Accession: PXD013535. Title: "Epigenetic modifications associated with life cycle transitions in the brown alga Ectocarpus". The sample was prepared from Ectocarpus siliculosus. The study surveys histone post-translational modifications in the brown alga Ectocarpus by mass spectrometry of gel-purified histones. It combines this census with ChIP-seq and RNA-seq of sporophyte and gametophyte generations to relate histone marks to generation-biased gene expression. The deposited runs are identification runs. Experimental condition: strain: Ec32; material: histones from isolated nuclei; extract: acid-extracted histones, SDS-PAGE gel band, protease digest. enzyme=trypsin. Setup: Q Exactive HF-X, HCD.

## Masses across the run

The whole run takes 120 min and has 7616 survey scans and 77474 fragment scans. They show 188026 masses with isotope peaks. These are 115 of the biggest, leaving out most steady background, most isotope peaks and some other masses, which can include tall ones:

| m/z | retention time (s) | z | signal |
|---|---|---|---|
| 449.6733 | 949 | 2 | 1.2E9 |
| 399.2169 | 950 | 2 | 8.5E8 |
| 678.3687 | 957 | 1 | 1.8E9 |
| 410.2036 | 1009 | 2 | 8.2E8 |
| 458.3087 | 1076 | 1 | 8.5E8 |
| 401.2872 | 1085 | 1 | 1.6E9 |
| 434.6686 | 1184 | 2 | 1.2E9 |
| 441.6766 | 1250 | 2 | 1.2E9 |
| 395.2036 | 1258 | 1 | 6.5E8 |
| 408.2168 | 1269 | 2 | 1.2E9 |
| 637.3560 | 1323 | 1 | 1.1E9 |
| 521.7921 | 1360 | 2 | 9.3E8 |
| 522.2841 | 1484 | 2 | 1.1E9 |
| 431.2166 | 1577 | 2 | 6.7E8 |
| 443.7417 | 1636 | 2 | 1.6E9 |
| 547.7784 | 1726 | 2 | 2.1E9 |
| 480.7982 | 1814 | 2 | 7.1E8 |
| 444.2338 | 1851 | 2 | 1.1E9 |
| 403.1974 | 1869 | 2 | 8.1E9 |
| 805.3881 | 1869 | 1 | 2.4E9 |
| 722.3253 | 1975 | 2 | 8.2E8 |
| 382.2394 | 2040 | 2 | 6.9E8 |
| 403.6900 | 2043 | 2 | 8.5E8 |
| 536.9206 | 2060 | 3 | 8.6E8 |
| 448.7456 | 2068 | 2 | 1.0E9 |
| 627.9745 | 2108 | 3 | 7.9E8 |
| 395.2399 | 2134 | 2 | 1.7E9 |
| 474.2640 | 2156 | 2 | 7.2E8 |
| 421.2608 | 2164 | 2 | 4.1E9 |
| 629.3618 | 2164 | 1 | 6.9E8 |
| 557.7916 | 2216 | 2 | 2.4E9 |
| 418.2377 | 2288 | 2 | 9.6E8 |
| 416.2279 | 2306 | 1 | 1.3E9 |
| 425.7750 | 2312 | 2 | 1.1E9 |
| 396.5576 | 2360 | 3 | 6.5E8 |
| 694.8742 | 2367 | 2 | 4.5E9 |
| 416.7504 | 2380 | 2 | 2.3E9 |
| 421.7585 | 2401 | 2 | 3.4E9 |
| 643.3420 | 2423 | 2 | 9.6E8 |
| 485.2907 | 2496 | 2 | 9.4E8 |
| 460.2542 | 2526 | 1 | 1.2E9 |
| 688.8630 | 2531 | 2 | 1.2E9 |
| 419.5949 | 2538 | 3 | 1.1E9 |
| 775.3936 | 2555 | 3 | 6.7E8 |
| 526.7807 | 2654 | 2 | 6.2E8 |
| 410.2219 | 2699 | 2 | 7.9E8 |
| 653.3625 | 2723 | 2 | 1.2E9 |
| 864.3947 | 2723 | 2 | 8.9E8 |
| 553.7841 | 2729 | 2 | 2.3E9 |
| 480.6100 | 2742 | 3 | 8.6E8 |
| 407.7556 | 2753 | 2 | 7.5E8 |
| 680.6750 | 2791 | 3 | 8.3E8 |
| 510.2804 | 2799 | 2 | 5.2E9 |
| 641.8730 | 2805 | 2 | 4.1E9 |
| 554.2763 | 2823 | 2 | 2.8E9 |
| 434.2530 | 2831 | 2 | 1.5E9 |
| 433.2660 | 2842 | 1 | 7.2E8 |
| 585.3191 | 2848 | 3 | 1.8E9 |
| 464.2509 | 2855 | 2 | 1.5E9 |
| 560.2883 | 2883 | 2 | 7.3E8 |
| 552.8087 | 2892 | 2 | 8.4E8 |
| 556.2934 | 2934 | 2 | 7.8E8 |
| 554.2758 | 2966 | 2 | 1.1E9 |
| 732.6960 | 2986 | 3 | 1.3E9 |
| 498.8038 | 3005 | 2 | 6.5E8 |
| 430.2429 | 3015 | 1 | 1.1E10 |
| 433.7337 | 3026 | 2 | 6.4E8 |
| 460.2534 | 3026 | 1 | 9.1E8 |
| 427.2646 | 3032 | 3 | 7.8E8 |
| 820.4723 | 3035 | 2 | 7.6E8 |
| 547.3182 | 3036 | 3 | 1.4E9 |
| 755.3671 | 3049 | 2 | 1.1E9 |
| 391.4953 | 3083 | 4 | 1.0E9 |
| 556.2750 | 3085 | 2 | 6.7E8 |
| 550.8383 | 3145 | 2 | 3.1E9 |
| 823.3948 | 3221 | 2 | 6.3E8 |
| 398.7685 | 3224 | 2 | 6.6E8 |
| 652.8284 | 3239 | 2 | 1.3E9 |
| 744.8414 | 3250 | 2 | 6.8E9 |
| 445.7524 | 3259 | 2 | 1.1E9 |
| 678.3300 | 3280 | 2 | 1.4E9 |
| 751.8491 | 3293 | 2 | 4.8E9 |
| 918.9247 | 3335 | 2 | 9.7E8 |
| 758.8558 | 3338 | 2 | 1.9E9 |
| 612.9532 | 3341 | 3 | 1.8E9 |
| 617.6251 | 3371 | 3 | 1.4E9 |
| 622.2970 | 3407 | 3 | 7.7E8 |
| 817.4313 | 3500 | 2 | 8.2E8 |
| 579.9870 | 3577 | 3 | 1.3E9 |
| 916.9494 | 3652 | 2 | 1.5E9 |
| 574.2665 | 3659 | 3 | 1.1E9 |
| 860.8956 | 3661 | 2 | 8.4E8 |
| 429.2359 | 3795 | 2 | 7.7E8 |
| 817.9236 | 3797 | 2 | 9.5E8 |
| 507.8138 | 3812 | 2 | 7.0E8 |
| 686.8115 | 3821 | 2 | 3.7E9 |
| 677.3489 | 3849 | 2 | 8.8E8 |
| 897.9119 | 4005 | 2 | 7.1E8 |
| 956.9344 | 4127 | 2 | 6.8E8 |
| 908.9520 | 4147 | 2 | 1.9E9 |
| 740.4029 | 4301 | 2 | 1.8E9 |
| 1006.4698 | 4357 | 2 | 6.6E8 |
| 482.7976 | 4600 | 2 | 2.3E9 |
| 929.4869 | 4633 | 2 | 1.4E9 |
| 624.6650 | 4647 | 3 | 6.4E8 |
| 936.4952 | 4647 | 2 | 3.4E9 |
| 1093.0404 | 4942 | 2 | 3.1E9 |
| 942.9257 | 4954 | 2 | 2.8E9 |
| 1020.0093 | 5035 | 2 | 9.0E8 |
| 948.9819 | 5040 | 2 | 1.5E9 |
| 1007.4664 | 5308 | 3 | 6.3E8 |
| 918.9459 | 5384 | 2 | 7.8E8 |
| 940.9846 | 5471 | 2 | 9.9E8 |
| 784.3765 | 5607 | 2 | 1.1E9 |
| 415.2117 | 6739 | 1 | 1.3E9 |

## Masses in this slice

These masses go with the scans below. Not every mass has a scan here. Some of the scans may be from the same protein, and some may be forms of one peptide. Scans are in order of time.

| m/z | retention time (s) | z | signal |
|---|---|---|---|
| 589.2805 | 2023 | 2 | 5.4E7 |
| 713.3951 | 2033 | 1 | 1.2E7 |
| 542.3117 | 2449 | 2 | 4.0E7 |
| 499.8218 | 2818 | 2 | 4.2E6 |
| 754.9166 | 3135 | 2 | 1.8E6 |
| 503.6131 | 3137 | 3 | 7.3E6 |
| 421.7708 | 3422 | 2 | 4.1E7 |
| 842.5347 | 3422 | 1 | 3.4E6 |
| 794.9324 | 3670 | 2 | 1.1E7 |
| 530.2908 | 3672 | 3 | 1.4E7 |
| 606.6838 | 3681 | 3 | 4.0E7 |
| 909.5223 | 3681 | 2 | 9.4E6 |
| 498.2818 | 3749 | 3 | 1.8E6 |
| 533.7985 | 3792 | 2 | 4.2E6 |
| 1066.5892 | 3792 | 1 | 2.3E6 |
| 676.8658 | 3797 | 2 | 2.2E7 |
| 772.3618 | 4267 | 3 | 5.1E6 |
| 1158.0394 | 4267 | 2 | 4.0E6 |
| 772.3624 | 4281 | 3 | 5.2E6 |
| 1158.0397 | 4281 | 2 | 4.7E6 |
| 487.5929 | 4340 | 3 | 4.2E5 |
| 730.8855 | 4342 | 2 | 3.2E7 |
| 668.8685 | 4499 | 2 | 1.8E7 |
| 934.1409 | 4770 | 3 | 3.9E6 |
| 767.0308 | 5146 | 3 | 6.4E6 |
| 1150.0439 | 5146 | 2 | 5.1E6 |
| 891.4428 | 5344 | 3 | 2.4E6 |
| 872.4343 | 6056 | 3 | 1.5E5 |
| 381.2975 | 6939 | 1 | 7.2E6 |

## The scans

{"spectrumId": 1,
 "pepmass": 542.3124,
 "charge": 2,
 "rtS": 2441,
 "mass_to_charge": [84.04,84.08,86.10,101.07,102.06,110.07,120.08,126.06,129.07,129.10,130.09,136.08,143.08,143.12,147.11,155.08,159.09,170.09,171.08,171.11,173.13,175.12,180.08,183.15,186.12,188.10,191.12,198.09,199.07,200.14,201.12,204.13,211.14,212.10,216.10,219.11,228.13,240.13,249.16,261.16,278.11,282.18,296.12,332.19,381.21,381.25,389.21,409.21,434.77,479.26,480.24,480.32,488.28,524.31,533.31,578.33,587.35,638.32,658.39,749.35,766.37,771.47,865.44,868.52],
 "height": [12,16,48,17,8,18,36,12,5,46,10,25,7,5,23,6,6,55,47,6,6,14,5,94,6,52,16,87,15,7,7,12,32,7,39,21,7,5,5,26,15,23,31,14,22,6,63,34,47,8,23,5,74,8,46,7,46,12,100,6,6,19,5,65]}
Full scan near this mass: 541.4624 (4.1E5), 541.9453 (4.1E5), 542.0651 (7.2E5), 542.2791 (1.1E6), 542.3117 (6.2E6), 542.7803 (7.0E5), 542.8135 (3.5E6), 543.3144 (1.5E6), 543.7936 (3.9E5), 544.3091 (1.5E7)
Fragment matches: 147.11 [y1]; 204.13 [y2]; 261.16 [y3]; 332.19 [y4]; 389.21 [y5]; 488.28 [y6]; 587.35 [y7]; 658.39 [y8]; 771.47 [y9]; 868.52 [y10]; 434.77 [y10++]; 216.10 [b2]; 129.10 [y1-H2O]; 130.09 [y1-NH3]; 186.12 [y2-H2O]; 198.09 [b2-H2O]; 199.07 [b2-NH3]; 296.12 [b3-NH3]; 409.21 [b4-NH3]; 479.26 [b5-H2O]; 480.24 [b5-NH3]; 578.33 [b6-H2O]; 101.07 [a1]; 188.10 [a2]; 533.31 [parent-H2O++]; 129.07 [int(GA)]; 183.15 [int(PI-CO)]; 211.14 [int(PI)]; 228.13 [int(VGA)]; 282.18 [int(PIA)]; 381.25 [int(PIAV)]; 480.32 [int(PIAVV)]; 84.04 [immonium Q-NH3]; 84.08 [immonium K-NH3]; 86.10 [immonium L/I]
Best candidate: QSPIAVVGAGGK (99%)
From: NAD(P)-binding domain-containing protein (Esi_0444_0006, D7G1A3)

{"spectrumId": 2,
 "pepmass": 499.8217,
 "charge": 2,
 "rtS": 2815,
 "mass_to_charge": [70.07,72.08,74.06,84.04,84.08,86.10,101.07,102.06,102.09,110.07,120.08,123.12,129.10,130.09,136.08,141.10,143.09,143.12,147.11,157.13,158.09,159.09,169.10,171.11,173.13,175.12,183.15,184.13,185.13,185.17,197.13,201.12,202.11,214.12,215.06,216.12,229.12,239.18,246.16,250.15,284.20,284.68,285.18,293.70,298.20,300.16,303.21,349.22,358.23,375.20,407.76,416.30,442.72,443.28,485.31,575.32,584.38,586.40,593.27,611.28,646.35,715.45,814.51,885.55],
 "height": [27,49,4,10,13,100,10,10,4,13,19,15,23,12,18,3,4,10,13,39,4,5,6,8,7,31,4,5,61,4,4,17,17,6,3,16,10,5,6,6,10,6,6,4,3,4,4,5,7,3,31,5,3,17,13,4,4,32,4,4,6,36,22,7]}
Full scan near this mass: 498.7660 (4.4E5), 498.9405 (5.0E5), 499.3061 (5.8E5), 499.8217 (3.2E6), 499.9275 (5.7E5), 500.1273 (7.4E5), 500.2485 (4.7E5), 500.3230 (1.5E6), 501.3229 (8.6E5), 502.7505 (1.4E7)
Fragment matches: 175.12 [y1]; 303.21 [y2]; 416.30 [y3]; 586.40 [y5]; 293.70 [y5++]; 715.45 [y6]; 358.23 [y6++]; 814.51 [y7]; 407.76 [y7++]; 885.55 [y8]; 443.28 [y8++]; 185.13 [b2]; 284.20 [b3]; 158.09 [y1-NH3]; 349.22 [y6-H2O++]; 157.13 [a2]; 143.12 [int(AV-CO)]; 171.11 [int(AV)]; 201.12 [int(VE-CO)]; 229.12 [int(VE)]; 300.16 [int(AVE)]; 72.08 [immonium V]; 84.04 [immonium E-H2O]; 84.08 [immonium K-NH3]; 86.10 [immonium L/I]; 102.06 [immonium E]
Best candidate: LAVEGLLKR (99%)
From: NAD(P)-binding domain-containing protein (Esi_0444_0006, D7G1A3)

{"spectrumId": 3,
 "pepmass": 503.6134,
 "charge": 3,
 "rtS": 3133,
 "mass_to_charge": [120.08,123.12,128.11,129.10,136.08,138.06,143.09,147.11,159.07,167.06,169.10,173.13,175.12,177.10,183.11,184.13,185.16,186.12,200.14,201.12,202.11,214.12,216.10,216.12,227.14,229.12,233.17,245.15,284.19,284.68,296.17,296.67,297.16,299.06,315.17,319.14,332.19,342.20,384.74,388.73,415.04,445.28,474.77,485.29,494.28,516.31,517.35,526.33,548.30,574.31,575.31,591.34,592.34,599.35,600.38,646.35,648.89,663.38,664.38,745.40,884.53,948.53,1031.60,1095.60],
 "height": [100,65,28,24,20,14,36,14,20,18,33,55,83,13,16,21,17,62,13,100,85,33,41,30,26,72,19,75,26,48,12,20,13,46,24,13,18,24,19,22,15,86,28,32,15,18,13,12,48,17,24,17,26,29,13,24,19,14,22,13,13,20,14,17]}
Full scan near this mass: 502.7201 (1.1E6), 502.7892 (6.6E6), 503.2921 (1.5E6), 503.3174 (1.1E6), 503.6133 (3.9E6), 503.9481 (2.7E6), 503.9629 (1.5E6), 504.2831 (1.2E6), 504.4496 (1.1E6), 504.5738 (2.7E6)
Fragment matches: 175.12 [y1]; 517.35 [y4]; 664.38 [y5]; 948.53 [y8]; 474.77 [y8++]; 1095.60 [y9]; 548.30 [y9++]; 201.12 [b2]; 315.17 [b3]; 200.14 [y3-NH3++]; 600.38 [y5-CH4SO]; 884.53 [y8-CH4SO]; 1031.60 [y9-CH4SO]; 516.31 [y9-CH4SO++]; 646.35 [y11-NH3++]; 183.11 [b2-H2O]; 297.16 [b3-H2O]; 173.13 [a2]; 319.14 [int(FGN)]; 120.08 [immonium F]
Best candidate: VTNVFGNIM[Oxidation]TLKR (99%)
From: NAD(P)-binding domain-containing protein (Esi_0444_0006, D7G1A3)

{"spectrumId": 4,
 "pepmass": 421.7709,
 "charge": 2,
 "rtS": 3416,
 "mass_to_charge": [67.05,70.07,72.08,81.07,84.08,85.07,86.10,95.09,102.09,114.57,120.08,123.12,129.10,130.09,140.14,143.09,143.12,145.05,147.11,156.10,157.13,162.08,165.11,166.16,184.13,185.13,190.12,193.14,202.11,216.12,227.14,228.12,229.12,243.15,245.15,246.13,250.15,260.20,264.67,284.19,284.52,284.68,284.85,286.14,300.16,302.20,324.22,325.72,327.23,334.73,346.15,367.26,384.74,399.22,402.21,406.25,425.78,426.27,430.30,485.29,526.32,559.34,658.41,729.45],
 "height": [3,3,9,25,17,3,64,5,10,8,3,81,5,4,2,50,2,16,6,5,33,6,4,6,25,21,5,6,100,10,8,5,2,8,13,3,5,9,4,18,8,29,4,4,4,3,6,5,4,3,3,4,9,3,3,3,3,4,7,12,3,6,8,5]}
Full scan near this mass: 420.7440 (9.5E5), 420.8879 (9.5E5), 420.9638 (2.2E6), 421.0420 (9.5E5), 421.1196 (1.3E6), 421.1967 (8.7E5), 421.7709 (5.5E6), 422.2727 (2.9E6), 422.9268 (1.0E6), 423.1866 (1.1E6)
Relative to scan 2, the neutral mass is about 156.10 Da lighter. Recurring here: scan 2's b2. Moved by the same mass: that scan's y2 to 147.11 (y1 here), y3 to 260.20 (y2 here), y5 to 430.30 (y4 here), y6 to 559.34 (y5 here), y7 to 658.41 (y6 here).
Fragment matches: 147.11 [y1]; 260.20 [y2]; 430.30 [y4]; 559.34 [y5]; 658.41 [y6]; 729.45 [y7]; 185.13 [b2]; 129.10 [y1-H2O]; 130.09 [y1-NH3]; 157.13 [a2]; 286.14 [int(VEG)]; 300.16 [int(AVE)]; 399.22 [int(VEGL)]; 72.08 [immonium V]; 84.08 [immonium K-NH3]; 86.10 [immonium L/I]
Best candidate: LAVEGLLK (99%)
From: NAD(P)-binding domain-containing protein (Esi_0444_0006, D7G1A3)

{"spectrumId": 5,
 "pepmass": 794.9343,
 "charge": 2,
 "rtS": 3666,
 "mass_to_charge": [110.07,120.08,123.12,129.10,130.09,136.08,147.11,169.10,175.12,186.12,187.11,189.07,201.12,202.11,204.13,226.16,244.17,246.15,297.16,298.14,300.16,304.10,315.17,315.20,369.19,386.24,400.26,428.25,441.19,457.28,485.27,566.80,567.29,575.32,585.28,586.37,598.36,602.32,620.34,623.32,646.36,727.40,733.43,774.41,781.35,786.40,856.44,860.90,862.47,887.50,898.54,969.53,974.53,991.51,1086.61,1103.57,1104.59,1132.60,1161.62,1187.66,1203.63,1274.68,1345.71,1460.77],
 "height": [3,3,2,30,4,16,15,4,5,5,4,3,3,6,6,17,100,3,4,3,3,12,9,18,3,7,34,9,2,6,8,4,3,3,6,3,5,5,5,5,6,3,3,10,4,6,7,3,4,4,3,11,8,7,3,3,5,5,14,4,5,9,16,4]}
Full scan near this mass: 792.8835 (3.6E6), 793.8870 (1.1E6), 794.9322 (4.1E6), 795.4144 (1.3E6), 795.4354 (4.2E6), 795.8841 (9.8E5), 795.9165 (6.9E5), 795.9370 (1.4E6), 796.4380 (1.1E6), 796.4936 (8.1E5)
Fragment matches: 147.11 [y1]; 244.17 [y2]; 315.20 [y3]; 386.24 [y4]; 457.28 [y5]; 620.34 [y6]; 733.43 [y7]; 862.47 [y8]; 991.51 [y9]; 1104.59 [y10]; 1161.62 [y11]; 1460.77 [y14]; 186.12 [b2]; 315.17 [b3]; 428.25 [b4]; 485.27 [b5]; 598.36 [b6]; 727.40 [b7]; 856.44 [b8]; 969.53 [b9]; 1132.60 [b10]; 566.80 [b10++]; 1203.63 [b11]; 602.32 [b11++]; 1345.71 [b13]; 129.10 [y1-H2O]; 130.09 [y1-NH3]; 226.16 [y2-H2O]; 169.10 [b2-NH3]; 297.16 [b3-H2O]; 298.14 [b3-NH3]; 400.26 [a4]; 300.16 [int(GEI)]; 136.08 [immonium Y]
Best candidate: KGEIGLEEIYAAAPK (99%)
From: NAD(P)-binding domain-containing protein (Esi_0444_0006, D7G1A3)

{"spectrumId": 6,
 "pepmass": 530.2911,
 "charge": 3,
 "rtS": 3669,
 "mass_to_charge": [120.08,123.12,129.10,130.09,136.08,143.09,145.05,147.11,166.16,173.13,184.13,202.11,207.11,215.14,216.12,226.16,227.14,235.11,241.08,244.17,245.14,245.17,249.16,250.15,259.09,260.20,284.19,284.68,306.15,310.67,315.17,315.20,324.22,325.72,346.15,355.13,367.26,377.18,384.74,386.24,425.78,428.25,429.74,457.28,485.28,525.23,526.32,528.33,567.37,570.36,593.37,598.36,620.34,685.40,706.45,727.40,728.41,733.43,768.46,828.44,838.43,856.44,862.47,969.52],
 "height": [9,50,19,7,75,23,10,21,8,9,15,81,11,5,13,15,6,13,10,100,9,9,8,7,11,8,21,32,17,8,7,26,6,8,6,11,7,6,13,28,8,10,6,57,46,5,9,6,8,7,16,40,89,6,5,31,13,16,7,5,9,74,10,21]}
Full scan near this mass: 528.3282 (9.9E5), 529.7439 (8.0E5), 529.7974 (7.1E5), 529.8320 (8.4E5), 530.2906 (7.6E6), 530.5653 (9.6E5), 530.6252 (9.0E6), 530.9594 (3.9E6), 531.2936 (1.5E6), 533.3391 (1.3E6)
The same neutral mass as scan 5, at another charge and at about the same time. Shared peaks include scan 5's y1, y2, y3, y4, y5, y6, y7 and y8.
Fragment matches: 147.11 [y1]; 244.17 [y2]; 315.20 [y3]; 386.24 [y4]; 457.28 [y5]; 620.34 [y6]; 310.67 [y6++]; 733.43 [y7]; 862.47 [y8]; 315.17 [b3]; 428.25 [b4]; 598.36 [b6]; 727.40 [b7]; 856.44 [b8]; 969.52 [b9]; 129.10 [y1-H2O]; 130.09 [y1-NH3]; 226.16 [y2-H2O]; 227.14 [y2-NH3]; 838.43 [b8-H2O]; 570.36 [a6]; 828.44 [a8]; 207.11 [int(YA-CO)]; 235.11 [int(YA)]; 241.08 [int(EE-H2O)]; 259.09 [int(EE)]; 306.15 [int(YAA)]; 377.18 [int(YAAA)]; 136.08 [immonium Y]
Best candidate: KGEIGLEEIYAAAPK (99%)
From: NAD(P)-binding domain-containing protein (Esi_0444_0006, D7G1A3)

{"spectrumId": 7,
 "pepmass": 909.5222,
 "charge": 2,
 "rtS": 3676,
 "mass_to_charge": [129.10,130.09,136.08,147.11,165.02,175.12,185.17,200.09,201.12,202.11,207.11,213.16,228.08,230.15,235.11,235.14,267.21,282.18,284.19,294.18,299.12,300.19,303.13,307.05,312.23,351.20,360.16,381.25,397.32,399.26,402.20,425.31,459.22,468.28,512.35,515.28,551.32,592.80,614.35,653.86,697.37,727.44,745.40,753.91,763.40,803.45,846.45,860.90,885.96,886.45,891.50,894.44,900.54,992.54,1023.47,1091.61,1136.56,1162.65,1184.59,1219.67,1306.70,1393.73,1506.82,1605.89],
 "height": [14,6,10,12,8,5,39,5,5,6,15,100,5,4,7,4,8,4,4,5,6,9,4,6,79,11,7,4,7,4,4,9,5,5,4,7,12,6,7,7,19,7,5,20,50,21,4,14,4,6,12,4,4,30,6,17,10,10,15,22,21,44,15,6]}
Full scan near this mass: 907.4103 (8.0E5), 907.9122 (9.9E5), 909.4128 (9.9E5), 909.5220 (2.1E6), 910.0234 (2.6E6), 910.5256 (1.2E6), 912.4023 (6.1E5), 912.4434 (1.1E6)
Fragment matches: 147.11 [y1]; 294.18 [y2]; 351.20 [y3]; 551.32 [y5]; 763.40 [y7]; 891.50 [y8]; 992.54 [y9]; 1091.61 [y10]; 1162.65 [y11]; 1219.67 [y12]; 1306.70 [y13]; 653.86 [y13++]; 1393.73 [y14]; 697.37 [y14++]; 1506.82 [y15]; 753.91 [y15++]; 1605.89 [y16]; 803.45 [y16++]; 213.16 [b2]; 312.23 [b3]; 425.31 [b4]; 512.35 [b5]; 727.44 [b8]; 129.10 [y1-H2O]; 130.09 [y1-NH3]; 185.17 [a2]; 397.32 [a4]; 201.12 [int(IS)]; 230.15 [int(TK)]; 282.18 [int(VIS-H2O)]; 300.19 [int(VIS)]; 303.13 [int(SSGA)]; 399.26 [int(VVIS)]
Best candidate: LVVISSGAVTKPDSLGFK (99%)
From: NAD(P)-binding domain-containing protein (Esi_0444_0006, D7G1A3)

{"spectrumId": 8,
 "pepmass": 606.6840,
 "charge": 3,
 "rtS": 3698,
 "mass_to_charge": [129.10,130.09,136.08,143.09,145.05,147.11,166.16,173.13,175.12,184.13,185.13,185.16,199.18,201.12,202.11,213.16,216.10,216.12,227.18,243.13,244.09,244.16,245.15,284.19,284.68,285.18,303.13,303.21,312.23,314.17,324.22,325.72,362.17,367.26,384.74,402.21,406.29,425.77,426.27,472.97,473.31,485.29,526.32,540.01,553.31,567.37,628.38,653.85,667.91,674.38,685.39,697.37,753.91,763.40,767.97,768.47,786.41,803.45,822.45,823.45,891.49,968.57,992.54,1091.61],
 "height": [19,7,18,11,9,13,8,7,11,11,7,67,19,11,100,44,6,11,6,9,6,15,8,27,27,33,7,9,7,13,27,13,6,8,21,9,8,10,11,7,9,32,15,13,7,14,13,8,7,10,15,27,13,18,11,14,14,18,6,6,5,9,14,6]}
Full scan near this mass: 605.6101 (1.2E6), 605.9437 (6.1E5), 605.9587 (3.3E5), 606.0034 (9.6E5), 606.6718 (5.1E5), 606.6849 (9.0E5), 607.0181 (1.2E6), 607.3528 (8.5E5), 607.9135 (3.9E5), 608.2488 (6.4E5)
The same neutral mass as scan 7, in a different charge state and at about the same time. Shared peaks include scan 7's y7, y8, y9, y10, y13++, y14++, y15++ and y16++.
Fragment matches: 147.11 [y1]; 763.40 [y7]; 891.49 [y8]; 992.54 [y9]; 1091.61 [y10]; 653.85 [y13++]; 697.37 [y14++]; 753.91 [y15++]; 803.45 [y16++]; 213.16 [b2]; 312.23 [b3]; 129.10 [y1-H2O]; 130.09 [y1-NH3]; 185.16 [a2]; 216.10 [int(SGA)]; 303.13 [int(SSGA)]; 426.27 [int(VTKP)]
Best candidate: LVVISSGAVTKPDSLGFK (99%)
From: NAD(P)-binding domain-containing protein (Esi_0444_0006, D7G1A3)

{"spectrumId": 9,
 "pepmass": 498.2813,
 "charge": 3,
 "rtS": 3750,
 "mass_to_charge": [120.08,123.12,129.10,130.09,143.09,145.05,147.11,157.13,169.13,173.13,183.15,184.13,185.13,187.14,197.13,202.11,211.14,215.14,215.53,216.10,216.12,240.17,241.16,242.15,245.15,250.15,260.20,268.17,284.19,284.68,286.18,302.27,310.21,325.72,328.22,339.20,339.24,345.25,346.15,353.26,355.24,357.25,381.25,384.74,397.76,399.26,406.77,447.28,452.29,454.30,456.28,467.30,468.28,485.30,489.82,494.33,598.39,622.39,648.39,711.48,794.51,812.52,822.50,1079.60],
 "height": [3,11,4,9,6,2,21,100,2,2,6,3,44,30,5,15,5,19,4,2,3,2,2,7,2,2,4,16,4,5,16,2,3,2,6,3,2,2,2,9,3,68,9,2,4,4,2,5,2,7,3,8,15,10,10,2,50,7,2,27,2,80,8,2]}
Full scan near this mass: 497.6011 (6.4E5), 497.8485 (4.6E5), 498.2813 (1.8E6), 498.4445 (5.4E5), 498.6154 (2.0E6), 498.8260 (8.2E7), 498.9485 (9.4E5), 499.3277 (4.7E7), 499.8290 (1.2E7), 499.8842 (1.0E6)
Fragment matches: 648.39 [y5]; 1079.60 [y9]; 173.13 [a2]; 120.08 [immonium F]
Best candidate: VTNVFGNIMTLKR (60%) / something unlisted (40%)
From: NAD(P)-binding domain-containing protein (Esi_0444_0006, D7G1A3), if the peptide is right
Probable co-eluting peptide: ALTLLQPIK (2+), giving 147.11 [y1]; 185.13 [b2]; 260.20 [y2]; 286.18 [b3]; 357.25 [y3]; 399.26 [b4]; 598.39 [y5]; 711.48 [y6]; 812.52 [y7]

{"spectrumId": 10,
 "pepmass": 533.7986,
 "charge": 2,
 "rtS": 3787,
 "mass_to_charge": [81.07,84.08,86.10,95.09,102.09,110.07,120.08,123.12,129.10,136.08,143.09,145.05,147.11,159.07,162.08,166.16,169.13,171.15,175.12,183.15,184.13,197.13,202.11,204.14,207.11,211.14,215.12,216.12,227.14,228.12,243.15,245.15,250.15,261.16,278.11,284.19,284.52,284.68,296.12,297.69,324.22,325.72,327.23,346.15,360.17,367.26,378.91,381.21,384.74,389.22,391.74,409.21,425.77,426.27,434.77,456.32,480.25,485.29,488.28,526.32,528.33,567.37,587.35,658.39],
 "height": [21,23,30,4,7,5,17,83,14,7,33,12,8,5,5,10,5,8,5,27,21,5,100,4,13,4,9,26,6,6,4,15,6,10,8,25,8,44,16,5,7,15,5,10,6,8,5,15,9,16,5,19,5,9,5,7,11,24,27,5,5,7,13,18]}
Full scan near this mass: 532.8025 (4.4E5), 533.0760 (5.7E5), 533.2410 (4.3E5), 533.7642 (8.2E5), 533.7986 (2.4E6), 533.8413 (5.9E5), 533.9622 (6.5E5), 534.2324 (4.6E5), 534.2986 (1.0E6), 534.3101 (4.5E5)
Against scan 1, the neutral mass is about 17.03 Da lighter. The peaks in common include that scan's y1, y2, y3, y5, y6, y7, y8 and y10++.
Fragment matches: 147.11 [y1]; 204.14 [y2]; 261.16 [y3]; 389.22 [y5]; 488.28 [y6]; 587.35 [y7]; 658.39 [y8]; 434.77 [y10++]; 296.12 [b3]; 409.21 [b4]; 480.25 [b5]; 129.10 [y1-H2O]; 243.15 [y3-H2O]; 278.11 [b3-H2O]; 381.21 [a4]; 84.08 [immonium K-NH3]; 86.10 [immonium L/I]
Best candidate: [Gln->pyro-Glu]-QSPIAVVGAGGK (99%)
From: NAD(P)-binding domain-containing protein (Esi_0444_0006, D7G1A3)

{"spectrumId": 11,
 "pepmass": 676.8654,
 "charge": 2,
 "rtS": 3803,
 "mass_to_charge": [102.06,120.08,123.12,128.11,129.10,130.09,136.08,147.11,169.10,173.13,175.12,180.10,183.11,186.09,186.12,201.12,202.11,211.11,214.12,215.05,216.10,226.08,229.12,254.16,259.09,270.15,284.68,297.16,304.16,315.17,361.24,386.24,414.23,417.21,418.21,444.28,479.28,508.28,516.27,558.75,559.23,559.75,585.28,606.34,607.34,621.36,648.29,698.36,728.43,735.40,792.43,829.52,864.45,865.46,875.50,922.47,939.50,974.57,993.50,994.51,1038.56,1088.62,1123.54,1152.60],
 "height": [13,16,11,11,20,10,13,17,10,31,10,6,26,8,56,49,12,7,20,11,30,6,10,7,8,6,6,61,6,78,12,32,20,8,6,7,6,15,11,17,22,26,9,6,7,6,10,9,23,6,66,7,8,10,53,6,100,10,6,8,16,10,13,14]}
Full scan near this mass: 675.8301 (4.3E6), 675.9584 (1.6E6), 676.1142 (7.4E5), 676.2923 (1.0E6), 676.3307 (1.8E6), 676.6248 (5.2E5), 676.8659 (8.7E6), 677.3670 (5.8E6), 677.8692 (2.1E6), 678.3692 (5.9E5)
Relative to scan 3, the neutral mass is about 156.10 Da lighter. The peaks in common include scan 3's b2 and b3. Moved by the same mass: that scan's y4 to 361.24 (y3 here), y5 to 508.28 (y4 here), y8 to 792.43 (y7 here), y9 to 939.50 (y8 here).
Fragment matches: 147.11 [y1]; 361.24 [y3]; 508.28 [y4]; 621.36 [y5]; 735.40 [y6]; 792.43 [y7]; 939.50 [y8]; 1038.56 [y9]; 1152.60 [y10]; 201.12 [b2]; 315.17 [b3]; 414.23 [b4]; 129.10 [y1-H2O]; 130.09 [y1-NH3]; 444.28 [y4-CH4SO]; 728.43 [y7-CH4SO]; 875.50 [y8-CH4SO]; 922.47 [y8-NH3]; 974.57 [y9-CH4SO]; 1088.62 [y10-CH4SO]; 183.11 [b2-H2O]; 297.16 [b3-H2O]; 173.13 [a2]; 386.24 [a4]; 186.12 [int(NV-CO)]; 214.12 [int(NV)]; 216.10 [int(TN)]; 418.21 [int(NVFG)]; 120.08 [immonium F]
Best candidate: VTNVFGNIM[Oxidation]TLK (99%)
From: NAD(P)-binding domain-containing protein (Esi_0444_0006, D7G1A3)

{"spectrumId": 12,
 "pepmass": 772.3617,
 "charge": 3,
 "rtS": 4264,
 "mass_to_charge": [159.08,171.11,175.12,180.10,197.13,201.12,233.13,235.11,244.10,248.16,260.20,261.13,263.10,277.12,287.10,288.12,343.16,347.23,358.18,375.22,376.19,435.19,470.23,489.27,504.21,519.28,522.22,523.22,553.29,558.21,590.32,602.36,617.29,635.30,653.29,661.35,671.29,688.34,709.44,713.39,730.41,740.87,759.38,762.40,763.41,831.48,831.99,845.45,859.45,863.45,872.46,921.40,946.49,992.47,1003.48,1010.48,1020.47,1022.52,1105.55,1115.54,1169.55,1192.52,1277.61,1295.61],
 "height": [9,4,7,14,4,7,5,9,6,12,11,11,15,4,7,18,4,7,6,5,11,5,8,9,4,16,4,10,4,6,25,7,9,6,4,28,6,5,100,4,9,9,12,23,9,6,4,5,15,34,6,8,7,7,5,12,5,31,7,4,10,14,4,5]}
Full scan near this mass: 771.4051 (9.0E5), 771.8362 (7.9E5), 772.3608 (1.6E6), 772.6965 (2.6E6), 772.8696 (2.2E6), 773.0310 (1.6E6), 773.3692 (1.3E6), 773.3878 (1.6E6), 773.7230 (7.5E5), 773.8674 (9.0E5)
Fragment matches: 248.16 [y2]; 347.23 [y3]; 519.28 [y5]; 590.32 [y6]; 661.35 [y7]; 762.40 [y8]; 863.45 [y9]; 1010.48 [y10]; 1295.61 [y13]; 159.08 [b2]; 288.12 [b3]; 435.19 [b4]; 522.22 [b5]; 635.30 [b6]; 921.40 [b10]; 1020.47 [b11]; 1192.52 [b13]; 845.45 [y9-H2O]; 946.49 [y10-CH4SO]; 992.47 [y10-H2O]; 1105.55 [y11-H2O]; 553.29 [y11-H2O++]; 1277.61 [y13-H2O]; 504.21 [b5-H2O]; 617.29 [b6-H2O]; 287.10 [int(GGGD)]; 343.16 [int(AGDV)]
Best candidate: TGEFSLGGGDVGDLM[Oxidation]TTAAGDVTK (99%)
From: NAD(P)-binding domain-containing protein (Esi_0444_0006, D7G1A3)
Probable co-eluting peptide: FDLM[Oxidation]YEQLNDLK (2+), giving 260.20 [y2]; 263.10 [b2]; 375.22 [y3]; 489.27 [y4]; 523.22 [b4]; 602.36 [y5]; 730.41 [y6]; 859.45 [y7]; 1022.52 [y8]; 1169.55 [y9]

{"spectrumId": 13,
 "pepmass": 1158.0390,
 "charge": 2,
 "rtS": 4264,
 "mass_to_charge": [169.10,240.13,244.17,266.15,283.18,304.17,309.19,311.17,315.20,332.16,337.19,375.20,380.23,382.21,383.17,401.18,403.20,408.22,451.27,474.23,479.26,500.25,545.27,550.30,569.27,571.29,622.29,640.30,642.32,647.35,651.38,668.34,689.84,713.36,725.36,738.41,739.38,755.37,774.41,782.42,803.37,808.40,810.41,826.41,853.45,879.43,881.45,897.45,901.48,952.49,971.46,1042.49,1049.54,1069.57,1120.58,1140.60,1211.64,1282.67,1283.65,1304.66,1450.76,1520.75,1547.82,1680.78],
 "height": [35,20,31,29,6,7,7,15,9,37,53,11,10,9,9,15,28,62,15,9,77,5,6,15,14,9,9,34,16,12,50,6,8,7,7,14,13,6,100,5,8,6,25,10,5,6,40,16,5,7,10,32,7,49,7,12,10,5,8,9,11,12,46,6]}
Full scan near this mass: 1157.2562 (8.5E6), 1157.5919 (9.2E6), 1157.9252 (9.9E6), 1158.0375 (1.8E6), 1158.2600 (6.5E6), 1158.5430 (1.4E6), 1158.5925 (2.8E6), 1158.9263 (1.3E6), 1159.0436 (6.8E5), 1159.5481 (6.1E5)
Fragment matches: 755.37 [y15++]; 1680.78 [y18]; 897.45 [y19++]; 803.37 [y17-H2O++]
Best candidate: TGEFSLGGGDVGDLM[Oxidation]TTAAGDVTK (60%) / something unlisted (40%)
From: NAD(P)-binding domain-containing protein (Esi_0444_0006, D7G1A3), if the peptide is right
Probable co-eluting peptide: ASGGGAPAAPAYAPPAAAAPAYAPPAAAAPAYSPPAAAPK (3+), giving 244.17 [y2]; 315.20 [y3]; 401.18 [b6]; 569.27 [b8]; 640.30 [b9]; 651.38 [y7]; 738.41 [y8]; 808.40 [b11]; 901.48 [y9]; 971.46 [b12]; 1042.49 [b13]; 1069.57 [y11]; 1140.60 [y12]; 1211.64 [y13]; 1520.75 [b19]; 1547.82 [y17]

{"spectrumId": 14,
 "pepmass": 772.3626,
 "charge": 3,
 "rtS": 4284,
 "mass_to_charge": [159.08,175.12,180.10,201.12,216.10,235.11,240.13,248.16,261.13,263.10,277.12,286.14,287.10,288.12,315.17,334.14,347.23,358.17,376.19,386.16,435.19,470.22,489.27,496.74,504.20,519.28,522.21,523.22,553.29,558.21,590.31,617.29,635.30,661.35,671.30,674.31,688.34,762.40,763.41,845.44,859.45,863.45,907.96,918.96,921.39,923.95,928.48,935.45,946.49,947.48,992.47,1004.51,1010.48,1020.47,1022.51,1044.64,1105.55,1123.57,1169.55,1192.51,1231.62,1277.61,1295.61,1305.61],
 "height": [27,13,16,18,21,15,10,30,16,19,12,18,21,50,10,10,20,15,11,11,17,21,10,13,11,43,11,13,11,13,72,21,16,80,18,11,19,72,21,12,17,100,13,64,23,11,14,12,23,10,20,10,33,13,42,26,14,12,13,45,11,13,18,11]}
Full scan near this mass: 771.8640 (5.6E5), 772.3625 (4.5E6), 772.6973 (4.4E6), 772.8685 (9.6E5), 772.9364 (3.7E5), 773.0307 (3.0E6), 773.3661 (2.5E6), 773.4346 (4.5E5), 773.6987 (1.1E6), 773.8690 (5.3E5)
Same precursor as scan 12 and at about the same time. Shared peaks include that scan's y3, y5, y6, y7, y8, y9, y10 and y13.
Fragment matches: 248.16 [y2]; 347.23 [y3]; 519.28 [y5]; 590.31 [y6]; 661.35 [y7]; 762.40 [y8]; 863.45 [y9]; 1010.48 [y10]; 1123.57 [y11]; 1295.61 [y13]; 159.08 [b2]; 288.12 [b3]; 435.19 [b4]; 522.21 [b5]; 635.30 [b6]; 921.39 [b10]; 1020.47 [b11]; 1192.51 [b13]; 1305.61 [b14]; 845.44 [y9-H2O]; 946.49 [y10-CH4SO]; 992.47 [y10-H2O]; 496.74 [y10-H2O++]; 1105.55 [y11-H2O]; 1231.62 [y13-CH4SO]; 1277.61 [y13-H2O]; 504.20 [b5-H2O]; 617.29 [b6-H2O]; 201.12 [int(SL)]; 235.11 [int(FS)]; 261.13 [int(LM[Oxidation])]; 277.12 [int(EF)]; 286.14 [int(GDL)]; 287.10 [int(GGGD)]; 315.17 [int(SLGG)]; 334.14 [int(GEF)]
Best candidate: TGEFSLGGGDVGDLM[Oxidation]TTAAGDVTK (99%)
From: NAD(P)-binding domain-containing protein (Esi_0444_0006, D7G1A3)
Probable co-eluting peptide: FDLM[Oxidation]YEQLNDLK (2+), giving 263.10 [b2]; 489.27 [y4]; 523.22 [b4]; 859.45 [y7]; 1022.51 [y8]; 1169.55 [y9]

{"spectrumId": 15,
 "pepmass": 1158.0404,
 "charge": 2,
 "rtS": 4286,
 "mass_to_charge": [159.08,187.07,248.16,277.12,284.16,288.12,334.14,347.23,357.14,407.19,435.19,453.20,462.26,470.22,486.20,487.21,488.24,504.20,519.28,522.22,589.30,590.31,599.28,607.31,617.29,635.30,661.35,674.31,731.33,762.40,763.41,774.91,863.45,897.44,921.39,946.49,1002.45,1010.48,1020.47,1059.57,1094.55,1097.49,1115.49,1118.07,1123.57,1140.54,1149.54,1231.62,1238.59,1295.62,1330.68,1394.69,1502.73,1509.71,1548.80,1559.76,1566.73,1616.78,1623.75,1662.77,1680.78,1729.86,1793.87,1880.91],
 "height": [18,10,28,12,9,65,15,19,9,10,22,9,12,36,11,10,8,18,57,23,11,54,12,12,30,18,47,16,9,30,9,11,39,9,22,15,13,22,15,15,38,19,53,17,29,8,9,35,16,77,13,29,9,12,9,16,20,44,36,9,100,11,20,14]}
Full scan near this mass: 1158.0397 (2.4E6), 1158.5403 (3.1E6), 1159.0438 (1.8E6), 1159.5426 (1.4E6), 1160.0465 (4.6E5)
Same neutral mass as scan 14, at another charge and at about the same time. Shared peaks include scan 14's y5, y6, y7, y8, y9, y10, y11 and y13.
Fragment matches: 248.16 [y2]; 347.23 [y3]; 462.26 [y4]; 519.28 [y5]; 590.31 [y6]; 661.35 [y7]; 762.40 [y8]; 863.45 [y9]; 1010.48 [y10]; 1123.57 [y11]; 1238.59 [y12]; 1295.62 [y13]; 1394.69 [y14]; 1509.71 [y15]; 1566.73 [y16]; 1623.75 [y17]; 1680.78 [y18]; 1793.87 [y19]; 897.44 [y19++]; 159.08 [b2]; 288.12 [b3]; 435.19 [b4]; 522.22 [b5]; 635.30 [b6]; 921.39 [b10]; 1020.47 [b11]; 1059.57 [y11-CH4SO]; 1231.62 [y13-CH4SO]; 1330.68 [y14-CH4SO]; 1502.73 [y16-CH4SO]; 1559.76 [y17-CH4SO]; 1616.78 [y18-CH4SO]; 1662.77 [y18-H2O]; 1729.86 [y19-CH4SO]; 504.20 [b5-H2O]; 617.29 [b6-H2O]; 674.31 [b7-H2O]; 731.33 [b8-H2O]; 1002.45 [b11-H2O]; 407.19 [a4]; 607.31 [a6]; 187.07 [int(GE)]; 277.12 [int(EF)]; 334.14 [int(GEF)]
Best candidate: TGEFSLGGGDVGDLM[Oxidation]TTAAGDVTK (99%)
From: NAD(P)-binding domain-containing protein (Esi_0444_0006, D7G1A3)

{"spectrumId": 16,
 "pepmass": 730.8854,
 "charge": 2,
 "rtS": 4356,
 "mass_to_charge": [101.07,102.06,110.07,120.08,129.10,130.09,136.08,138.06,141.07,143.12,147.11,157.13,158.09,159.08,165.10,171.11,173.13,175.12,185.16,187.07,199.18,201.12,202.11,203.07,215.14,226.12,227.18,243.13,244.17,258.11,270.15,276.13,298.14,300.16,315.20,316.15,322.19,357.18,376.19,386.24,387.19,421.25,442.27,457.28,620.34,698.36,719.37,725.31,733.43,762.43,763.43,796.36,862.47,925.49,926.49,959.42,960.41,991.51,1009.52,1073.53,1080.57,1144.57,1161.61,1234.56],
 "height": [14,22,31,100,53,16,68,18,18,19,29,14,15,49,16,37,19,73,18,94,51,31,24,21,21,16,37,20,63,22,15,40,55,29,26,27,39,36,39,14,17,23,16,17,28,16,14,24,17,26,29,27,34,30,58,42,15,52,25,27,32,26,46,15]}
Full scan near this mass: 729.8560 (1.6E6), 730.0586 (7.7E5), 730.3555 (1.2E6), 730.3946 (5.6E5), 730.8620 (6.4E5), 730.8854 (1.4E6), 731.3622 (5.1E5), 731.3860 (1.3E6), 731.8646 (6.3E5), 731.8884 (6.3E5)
Relative to scan 6, the neutral mass is about 128.10 Da lighter. The peaks in common include scan 6's y1, y2, y3, y4, y5, y6, y7 and y8. Shifted by that mass: scan 6's b3 to 187.07 (b2 here), b4 to 300.16 (b3 here).
Fragment matches: 147.11 [y1]; 244.17 [y2]; 315.20 [y3]; 386.24 [y4]; 457.28 [y5]; 620.34 [y6]; 733.43 [y7]; 862.47 [y8]; 991.51 [y9]; 1161.61 [y11]; 187.07 [b2]; 300.16 [b3]; 357.18 [b4]; 129.10 [y1-H2O]; 130.09 [y1-NH3]; 159.08 [a2]; 102.06 [immonium E]; 136.08 [immonium Y]
Best candidate: GEIGLEEIYAAAPK (99%)
From: NAD(P)-binding domain-containing protein (Esi_0444_0006, D7G1A3)
Probable co-eluting peptide: DSLAM[Oxidation]YNNLVFR (2+), giving 175.12 [y1]; 203.07 [b2]; 316.15 [b3]; 322.19 [y2]; 387.19 [b4]; 421.25 [y3]; 762.43 [y6]; 925.49 [y7]

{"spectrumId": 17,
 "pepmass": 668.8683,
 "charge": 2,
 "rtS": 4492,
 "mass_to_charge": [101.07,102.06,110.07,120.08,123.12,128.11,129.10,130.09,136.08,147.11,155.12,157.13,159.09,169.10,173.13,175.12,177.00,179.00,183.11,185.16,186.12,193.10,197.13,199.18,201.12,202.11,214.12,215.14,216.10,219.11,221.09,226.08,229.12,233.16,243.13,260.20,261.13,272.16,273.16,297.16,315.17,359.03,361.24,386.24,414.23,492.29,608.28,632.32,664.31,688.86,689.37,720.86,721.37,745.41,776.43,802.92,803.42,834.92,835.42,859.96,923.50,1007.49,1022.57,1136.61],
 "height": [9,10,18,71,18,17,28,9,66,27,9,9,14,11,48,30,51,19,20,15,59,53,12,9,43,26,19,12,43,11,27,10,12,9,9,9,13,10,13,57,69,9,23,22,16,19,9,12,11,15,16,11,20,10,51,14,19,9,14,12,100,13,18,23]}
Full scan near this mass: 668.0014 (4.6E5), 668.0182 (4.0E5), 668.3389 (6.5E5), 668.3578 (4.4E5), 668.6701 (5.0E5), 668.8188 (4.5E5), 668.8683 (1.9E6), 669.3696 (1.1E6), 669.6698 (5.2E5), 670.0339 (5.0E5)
Compared with scan 11, this peptide measures about 15.99 Da lighter. The peaks in common include scan 11's b2, b3, b4, y1 and y3. Shifted by that mass: that scan's y4 to 492.29, y7 to 776.43, y8 to 923.50, y9 to 1022.57, y10 to 1136.61.
Fragment matches: 147.11 [y1]; 260.20 [y2]; 361.24 [y3]; 492.29 [y4]; 776.43 [y7]; 923.50 [y8]; 1022.57 [y9]; 1136.61 [y10]; 201.12 [b2]; 315.17 [b3]; 414.23 [b4]; 129.10 [y1-H2O]; 130.09 [y1-NH3]; 183.11 [b2-H2O]; 297.16 [b3-H2O]; 173.13 [a2]; 386.24 [a4]; 186.12 [int(NV-CO)]; 197.13 [int(TL-H2O)]; 214.12 [int(NV)]; 215.14 [int(TL)]; 216.10 [int(TN)]; 120.08 [immonium F]
Best candidate: VTNVFGNIMTLK (99%)
From: NAD(P)-binding domain-containing protein (Esi_0444_0006, D7G1A3)

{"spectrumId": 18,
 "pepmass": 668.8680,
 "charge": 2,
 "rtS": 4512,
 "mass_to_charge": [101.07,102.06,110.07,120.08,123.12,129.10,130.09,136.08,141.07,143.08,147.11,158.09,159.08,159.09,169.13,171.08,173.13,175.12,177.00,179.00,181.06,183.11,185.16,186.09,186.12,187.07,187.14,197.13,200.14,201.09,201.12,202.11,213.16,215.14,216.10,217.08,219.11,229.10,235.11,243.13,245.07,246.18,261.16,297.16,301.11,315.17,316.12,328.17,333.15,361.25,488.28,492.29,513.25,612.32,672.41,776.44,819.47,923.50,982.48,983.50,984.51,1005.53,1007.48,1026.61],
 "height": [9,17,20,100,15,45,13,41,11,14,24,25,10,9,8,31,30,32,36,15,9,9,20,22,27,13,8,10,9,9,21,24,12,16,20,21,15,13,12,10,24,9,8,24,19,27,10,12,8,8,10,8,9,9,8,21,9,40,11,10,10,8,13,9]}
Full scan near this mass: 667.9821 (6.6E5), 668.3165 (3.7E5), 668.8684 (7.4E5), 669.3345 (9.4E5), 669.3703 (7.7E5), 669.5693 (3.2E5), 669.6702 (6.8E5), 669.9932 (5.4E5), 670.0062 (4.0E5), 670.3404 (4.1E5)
Same precursor as scan 17 and at about the same time. Shared peaks include scan 17's b2, b3, y1, y3, y4, y7 and y8.
Fragment matches: 147.11 [y1]; 361.25 [y3]; 492.29 [y4]; 776.44 [y7]; 923.50 [y8]; 201.12 [b2]; 315.17 [b3]; 129.10 [y1-H2O]; 130.09 [y1-NH3]; 1005.53 [y9-NH3]; 183.11 [b2-H2O]; 297.16 [b3-H2O]; 173.13 [a2]; 120.08 [immonium F]
Best candidate: VTNVFGNIMTLK (99%)
From: NAD(P)-binding domain-containing protein (Esi_0444_0006, D7G1A3)

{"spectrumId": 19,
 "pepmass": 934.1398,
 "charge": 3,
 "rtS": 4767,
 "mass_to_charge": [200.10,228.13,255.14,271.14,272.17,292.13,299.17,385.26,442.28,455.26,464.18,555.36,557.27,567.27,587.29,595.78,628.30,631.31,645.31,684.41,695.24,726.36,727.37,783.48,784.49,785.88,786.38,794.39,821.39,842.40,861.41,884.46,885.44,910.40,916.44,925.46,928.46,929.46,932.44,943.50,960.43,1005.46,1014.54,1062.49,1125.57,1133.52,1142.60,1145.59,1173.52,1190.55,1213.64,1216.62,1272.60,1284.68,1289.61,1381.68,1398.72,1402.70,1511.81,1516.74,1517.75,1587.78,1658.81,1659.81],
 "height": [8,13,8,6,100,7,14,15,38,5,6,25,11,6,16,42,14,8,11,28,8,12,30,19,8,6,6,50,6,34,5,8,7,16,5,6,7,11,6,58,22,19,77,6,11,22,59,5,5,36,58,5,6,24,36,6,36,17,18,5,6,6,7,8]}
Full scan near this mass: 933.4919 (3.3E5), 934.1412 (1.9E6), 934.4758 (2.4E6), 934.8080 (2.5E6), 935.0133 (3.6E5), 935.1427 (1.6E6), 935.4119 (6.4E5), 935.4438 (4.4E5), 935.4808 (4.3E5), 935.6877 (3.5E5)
Fragment matches: 272.17 [y2]; 385.26 [y3]; 442.28 [y4]; 555.36 [y5]; 684.41 [y6]; 783.48 [y7]; 943.50 [y8]; 1014.54 [y9]; 1142.60 [y10]; 1213.64 [y11]; 1284.68 [y12]; 1398.72 [y13]; 1511.81 [y14]; 557.27 [b6]; 628.30 [b7]; 727.37 [b8]; 842.40 [b9]; 1005.46 [b10]; 1133.52 [b11]; 567.27 [b11++]; 1190.55 [b12]; 595.78 [b12++]; 1289.61 [b13]; 645.31 [b13++]; 1402.70 [b14]; 1516.74 [b15]; 1587.78 [b16]; 794.39 [b16++]; 1658.81 [b17]; 929.46 [b19++]; 255.14 [y2-NH3]; 1125.57 [y10-NH3]; 1173.52 [b12-NH3]; 785.88 [b16-NH3++]; 821.39 [b17-NH3++]; 928.46 [parent-NH3+++]; 200.10 [int(AQ)]; 228.13 [int(LN)]; 271.14 [int(AAQ)]; 292.13 [int(YQ)]; 299.17 [int(LNA)]; 464.18 [int(DYQG)]; 786.38 [b16-NH3++ isotope]; 1517.75 [b15 isotope]; 1659.81 [b17 isotope]
Best candidate: KGGNAEAVDYQGVLNAAQAC[Carbamidomethyl]VELGIPR (99%)
From: NAD(P)-binding domain-containing protein (Esi_0444_0006, D7G1A3)

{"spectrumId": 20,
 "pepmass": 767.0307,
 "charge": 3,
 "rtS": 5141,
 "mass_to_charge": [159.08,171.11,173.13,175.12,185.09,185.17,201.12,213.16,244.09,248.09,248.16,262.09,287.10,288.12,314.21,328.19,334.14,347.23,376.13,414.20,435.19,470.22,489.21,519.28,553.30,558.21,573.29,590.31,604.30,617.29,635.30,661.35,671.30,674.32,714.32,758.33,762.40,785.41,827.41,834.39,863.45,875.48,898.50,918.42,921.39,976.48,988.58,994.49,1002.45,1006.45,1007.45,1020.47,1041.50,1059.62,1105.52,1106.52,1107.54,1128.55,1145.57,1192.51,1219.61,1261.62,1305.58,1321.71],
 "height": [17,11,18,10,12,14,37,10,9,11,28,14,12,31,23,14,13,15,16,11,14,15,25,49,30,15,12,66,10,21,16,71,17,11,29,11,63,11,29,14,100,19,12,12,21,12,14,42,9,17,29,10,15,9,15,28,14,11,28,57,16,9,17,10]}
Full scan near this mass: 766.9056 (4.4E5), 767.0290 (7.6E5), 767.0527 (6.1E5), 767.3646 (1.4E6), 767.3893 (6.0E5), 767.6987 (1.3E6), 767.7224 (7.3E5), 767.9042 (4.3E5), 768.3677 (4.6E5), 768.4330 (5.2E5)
Against scan 12, this peptide measures about 15.99 Da lighter. Shared peaks include that scan's b13, y2, y3, y5, y6, y7, y8 and y9. Shifted by that mass: scan 12's y10 to 994.49.
Fragment matches: 248.16 [y2]; 347.23 [y3]; 519.28 [y5]; 590.31 [y6]; 661.35 [y7]; 762.40 [y8]; 863.45 [y9]; 994.49 [y10]; 159.08 [b2]; 288.12 [b3]; 435.19 [b4]; 635.30 [b6]; 921.39 [b10]; 1020.47 [b11]; 1192.51 [b13]; 1305.58 [b14]; 573.29 [y6-NH3]; 976.48 [y10-H2O]; 1261.62 [y13-H2O]; 617.29 [b6-H2O]; 674.32 [b7-H2O]; 1002.45 [b11-H2O]; 171.11 [int(LG)]; 173.13 [int(SL-CO)]; 201.12 [int(SL)]; 244.09 [int(AGD)]; 287.10 [int(GGGD)]; 334.14 [int(GEF)]
Best candidate: TGEFSLGGGDVGDLMTTAAGDVTK (99%)
From: NAD(P)-binding domain-containing protein (Esi_0444_0006, D7G1A3)

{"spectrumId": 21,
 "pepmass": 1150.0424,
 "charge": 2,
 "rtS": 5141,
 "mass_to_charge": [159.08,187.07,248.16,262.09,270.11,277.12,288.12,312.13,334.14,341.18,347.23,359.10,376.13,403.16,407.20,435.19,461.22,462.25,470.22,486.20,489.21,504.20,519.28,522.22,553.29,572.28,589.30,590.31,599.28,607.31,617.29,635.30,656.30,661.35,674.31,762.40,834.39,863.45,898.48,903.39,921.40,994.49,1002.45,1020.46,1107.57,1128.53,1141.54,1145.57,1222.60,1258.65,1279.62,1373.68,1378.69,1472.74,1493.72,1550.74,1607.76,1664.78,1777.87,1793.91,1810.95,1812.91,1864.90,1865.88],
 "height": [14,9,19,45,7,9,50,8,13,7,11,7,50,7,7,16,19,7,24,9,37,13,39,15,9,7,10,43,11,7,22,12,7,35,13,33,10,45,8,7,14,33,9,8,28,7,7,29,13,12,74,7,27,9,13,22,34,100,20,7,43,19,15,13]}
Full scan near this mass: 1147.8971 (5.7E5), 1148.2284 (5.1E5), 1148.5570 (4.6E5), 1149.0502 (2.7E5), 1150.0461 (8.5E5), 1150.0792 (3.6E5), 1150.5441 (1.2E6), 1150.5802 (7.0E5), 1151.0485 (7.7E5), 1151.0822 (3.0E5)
Same neutral mass as scan 20, at another charge and at about the same time. Recurring here: that scan's y2, y3, y5, y6, y7, y8, y9 and y10.
Fragment matches: 248.16 [y2]; 347.23 [y3]; 462.25 [y4]; 519.28 [y5]; 590.31 [y6]; 661.35 [y7]; 762.40 [y8]; 863.45 [y9]; 994.49 [y10]; 1107.57 [y11]; 1222.60 [y12]; 1279.62 [y13]; 1378.69 [y14]; 1493.72 [y15]; 1550.74 [y16]; 1607.76 [y17]; 1664.78 [y18]; 1777.87 [y19]; 1864.90 [y20]; 159.08 [b2]; 288.12 [b3]; 435.19 [b4]; 522.22 [b5]; 635.30 [b6]; 921.40 [b10]; 1020.46 [b11]; 270.11 [b3-H2O]; 504.20 [b5-H2O]; 617.29 [b6-H2O]; 674.31 [b7-H2O]; 903.39 [b10-H2O]; 1002.45 [b11-H2O]; 407.20 [a4]; 607.31 [a6]; 1141.54 [parent-NH3++]; 187.07 [int(GE)]; 277.12 [int(EF)]; 334.14 [int(GEF)]
Best candidate: TGEFSLGGGDVGDLMTTAAGDVTK (99%)
From: NAD(P)-binding domain-containing protein (Esi_0444_0006, D7G1A3)

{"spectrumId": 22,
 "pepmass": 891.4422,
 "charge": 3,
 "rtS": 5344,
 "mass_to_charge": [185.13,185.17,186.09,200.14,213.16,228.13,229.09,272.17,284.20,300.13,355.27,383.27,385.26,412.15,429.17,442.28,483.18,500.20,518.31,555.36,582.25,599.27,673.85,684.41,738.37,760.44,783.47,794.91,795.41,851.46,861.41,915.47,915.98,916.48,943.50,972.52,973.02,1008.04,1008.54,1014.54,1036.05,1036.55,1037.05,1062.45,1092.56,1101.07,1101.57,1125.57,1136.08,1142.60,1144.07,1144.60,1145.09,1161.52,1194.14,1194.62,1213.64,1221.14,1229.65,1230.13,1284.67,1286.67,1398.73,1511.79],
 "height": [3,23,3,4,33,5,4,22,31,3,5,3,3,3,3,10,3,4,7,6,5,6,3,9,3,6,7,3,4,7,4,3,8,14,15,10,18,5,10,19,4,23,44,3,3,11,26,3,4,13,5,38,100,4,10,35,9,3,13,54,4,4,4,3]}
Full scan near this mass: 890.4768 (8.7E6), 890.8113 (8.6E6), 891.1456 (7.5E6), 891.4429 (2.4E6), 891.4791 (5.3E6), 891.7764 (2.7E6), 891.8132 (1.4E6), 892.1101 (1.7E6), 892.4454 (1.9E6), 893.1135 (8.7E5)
Against scan 19, this peptide measures about 128.09 Da lighter. Shared peaks include that scan's y7, y8, y9, y10, y11, y12, y13 and y14. Moved by the same mass: scan 19's b6 to 429.17 (b5 here), b7 to 500.20 (b6 here), b8 to 599.27 (b7 here), b12 to 1062.45 (b11 here), b13 to 1161.52 (b12 here).
Fragment matches: 272.17 [y2]; 385.26 [y3]; 442.28 [y4]; 555.36 [y5]; 684.41 [y6]; 783.47 [y7]; 943.50 [y8]; 1014.54 [y9]; 1142.60 [y10]; 1213.64 [y11]; 1284.67 [y12]; 1398.73 [y13]; 1511.79 [y14]; 229.09 [b3]; 300.13 [b4]; 429.17 [b5]; 500.20 [b6]; 599.27 [b7]; 1062.45 [b11]; 1161.52 [b12]; 1125.57 [y10-NH3]; 412.15 [b5-NH3]; 483.18 [b6-NH3]; 582.25 [b7-NH3]
Best candidate: GGNAEAVDYQGVLNAAQAC[Carbamidomethyl]VELGIPR (99%)
From: NAD(P)-binding domain-containing protein (Esi_0444_0006, D7G1A3)
Probable co-eluting peptide: VLAVSEGALEILEEQRGDIEPVFR (3+), giving 213.16 [b2]; 284.20 [b3]; 383.27 [b4]; 518.31 [y4]; 760.44 [y6]

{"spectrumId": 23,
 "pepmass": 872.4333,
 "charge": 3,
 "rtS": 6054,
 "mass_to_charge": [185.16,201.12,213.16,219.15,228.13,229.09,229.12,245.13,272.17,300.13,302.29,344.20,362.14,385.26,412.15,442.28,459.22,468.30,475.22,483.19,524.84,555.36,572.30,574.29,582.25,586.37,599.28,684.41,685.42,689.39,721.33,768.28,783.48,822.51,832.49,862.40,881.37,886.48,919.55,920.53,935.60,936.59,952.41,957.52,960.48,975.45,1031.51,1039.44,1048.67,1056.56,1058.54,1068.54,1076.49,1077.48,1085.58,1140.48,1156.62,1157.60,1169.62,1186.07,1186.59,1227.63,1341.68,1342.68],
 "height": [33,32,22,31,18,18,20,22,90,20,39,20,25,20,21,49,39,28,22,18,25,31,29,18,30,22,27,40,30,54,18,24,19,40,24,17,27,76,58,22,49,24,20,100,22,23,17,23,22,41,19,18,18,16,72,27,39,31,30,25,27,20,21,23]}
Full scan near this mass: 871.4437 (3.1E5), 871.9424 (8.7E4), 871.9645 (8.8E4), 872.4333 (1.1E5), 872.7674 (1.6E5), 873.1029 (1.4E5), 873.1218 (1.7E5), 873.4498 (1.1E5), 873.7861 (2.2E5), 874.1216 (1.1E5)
Compared with scan 22, the neutral mass is about 57.03 Da lighter. Recurring here: that scan's b4, b7, y2, y3, y4, y5, y6 and y7. Shifted by that mass: that scan's y8 to 886.48, y9 to 957.52, y10 to 1085.58, y11 to 1156.62, y13 to 1341.68.
Fragment matches: 272.17 [y2]; 385.26 [y3]; 442.28 [y4]; 555.36 [y5]; 684.41 [y6]; 783.48 [y7]; 886.48 [y8]; 957.52 [y9]; 1085.58 [y10]; 1156.62 [y11]; 1341.68 [y13]; 1058.54 [y20++]; 229.09 [b3]; 300.13 [b4]; 599.28 [b7]; 1068.54 [y10-NH3]; 412.15 [b5-NH3]; 483.19 [b6-NH3]; 582.25 [b7-NH3]; 1342.68 [y13 isotope]
Best candidate: GGNAEAVDYQGVLNAAQACVELGIPR (99%)
From: NAD(P)-binding domain-containing protein (Esi_0444_0006, D7G1A3)

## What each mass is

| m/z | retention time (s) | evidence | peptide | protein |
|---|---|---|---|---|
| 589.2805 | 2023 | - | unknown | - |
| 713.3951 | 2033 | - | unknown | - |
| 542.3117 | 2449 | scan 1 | QSPIAVVGAGGK | NAD(P)-binding domain-containing protein (D7G1A3) |
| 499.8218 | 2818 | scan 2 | LAVEGLLKR | NAD(P)-binding domain-containing protein (D7G1A3) |
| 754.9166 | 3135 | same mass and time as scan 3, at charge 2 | VTNVFGNIM[Oxidation]TLKR | NAD(P)-binding domain-containing protein (D7G1A3) |
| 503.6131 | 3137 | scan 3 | VTNVFGNIM[Oxidation]TLKR | NAD(P)-binding domain-containing protein (D7G1A3) |
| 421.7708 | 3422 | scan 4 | LAVEGLLK | NAD(P)-binding domain-containing protein (D7G1A3) |
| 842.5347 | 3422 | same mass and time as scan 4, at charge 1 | LAVEGLLK | NAD(P)-binding domain-containing protein (D7G1A3) |
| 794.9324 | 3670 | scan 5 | KGEIGLEEIYAAAPK | NAD(P)-binding domain-containing protein (D7G1A3) |
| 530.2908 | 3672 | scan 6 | KGEIGLEEIYAAAPK | NAD(P)-binding domain-containing protein (D7G1A3) |
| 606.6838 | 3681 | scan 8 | LVVISSGAVTKPDSLGFK | NAD(P)-binding domain-containing protein (D7G1A3) |
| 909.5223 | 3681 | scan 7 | LVVISSGAVTKPDSLGFK | NAD(P)-binding domain-containing protein (D7G1A3) |
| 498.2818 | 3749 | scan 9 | VTNVFGNIMTLKR (uncertain) | NAD(P)-binding domain-containing protein (D7G1A3), if the peptide is right |
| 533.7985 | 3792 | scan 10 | [Gln->pyro-Glu]-QSPIAVVGAGGK | NAD(P)-binding domain-containing protein (D7G1A3) |
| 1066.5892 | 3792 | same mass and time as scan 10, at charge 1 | [Gln->pyro-Glu]-QSPIAVVGAGGK | NAD(P)-binding domain-containing protein (D7G1A3) |
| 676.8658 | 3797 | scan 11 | VTNVFGNIM[Oxidation]TLK | NAD(P)-binding domain-containing protein (D7G1A3) |
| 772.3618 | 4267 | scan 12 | TGEFSLGGGDVGDLM[Oxidation]TTAAGDVTK | NAD(P)-binding domain-containing protein (D7G1A3) |
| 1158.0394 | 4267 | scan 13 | TGEFSLGGGDVGDLM[Oxidation]TTAAGDVTK (uncertain) | NAD(P)-binding domain-containing protein (D7G1A3), if the peptide is right |
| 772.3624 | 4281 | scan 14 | TGEFSLGGGDVGDLM[Oxidation]TTAAGDVTK | NAD(P)-binding domain-containing protein (D7G1A3) |
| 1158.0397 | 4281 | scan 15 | TGEFSLGGGDVGDLM[Oxidation]TTAAGDVTK | NAD(P)-binding domain-containing protein (D7G1A3) |
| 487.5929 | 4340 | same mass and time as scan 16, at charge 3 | GEIGLEEIYAAAPK | NAD(P)-binding domain-containing protein (D7G1A3) |
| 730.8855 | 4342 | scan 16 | GEIGLEEIYAAAPK | NAD(P)-binding domain-containing protein (D7G1A3) |
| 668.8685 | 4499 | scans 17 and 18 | VTNVFGNIMTLK | NAD(P)-binding domain-containing protein (D7G1A3) |
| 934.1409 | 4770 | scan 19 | KGGNAEAVDYQGVLNAAQAC[Carbamidomethyl]VELGIPR | NAD(P)-binding domain-containing protein (D7G1A3) |
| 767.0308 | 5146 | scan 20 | TGEFSLGGGDVGDLMTTAAGDVTK | NAD(P)-binding domain-containing protein (D7G1A3) |
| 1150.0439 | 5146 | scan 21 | TGEFSLGGGDVGDLMTTAAGDVTK | NAD(P)-binding domain-containing protein (D7G1A3) |
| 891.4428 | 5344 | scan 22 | GGNAEAVDYQGVLNAAQAC[Carbamidomethyl]VELGIPR | NAD(P)-binding domain-containing protein (D7G1A3) |
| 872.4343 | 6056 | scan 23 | GGNAEAVDYQGVLNAAQACVELGIPR | NAD(P)-binding domain-containing protein (D7G1A3) |
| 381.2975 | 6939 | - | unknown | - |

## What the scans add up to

- Scans 1, 2, 3, 4, 5, 6, 7, 8, 10, 11, 12, 14, 15, 16, 17, 18, 19, 20, 21, 22 and 23: 11 peptides of NAD(P)-binding domain-containing protein (Esi_0444_0006, D7G1A3). These scans cover residues 61-72, 76-84, 94-117 and 140-212 of its 311 residues. Scans 9 and 13 may belong here too.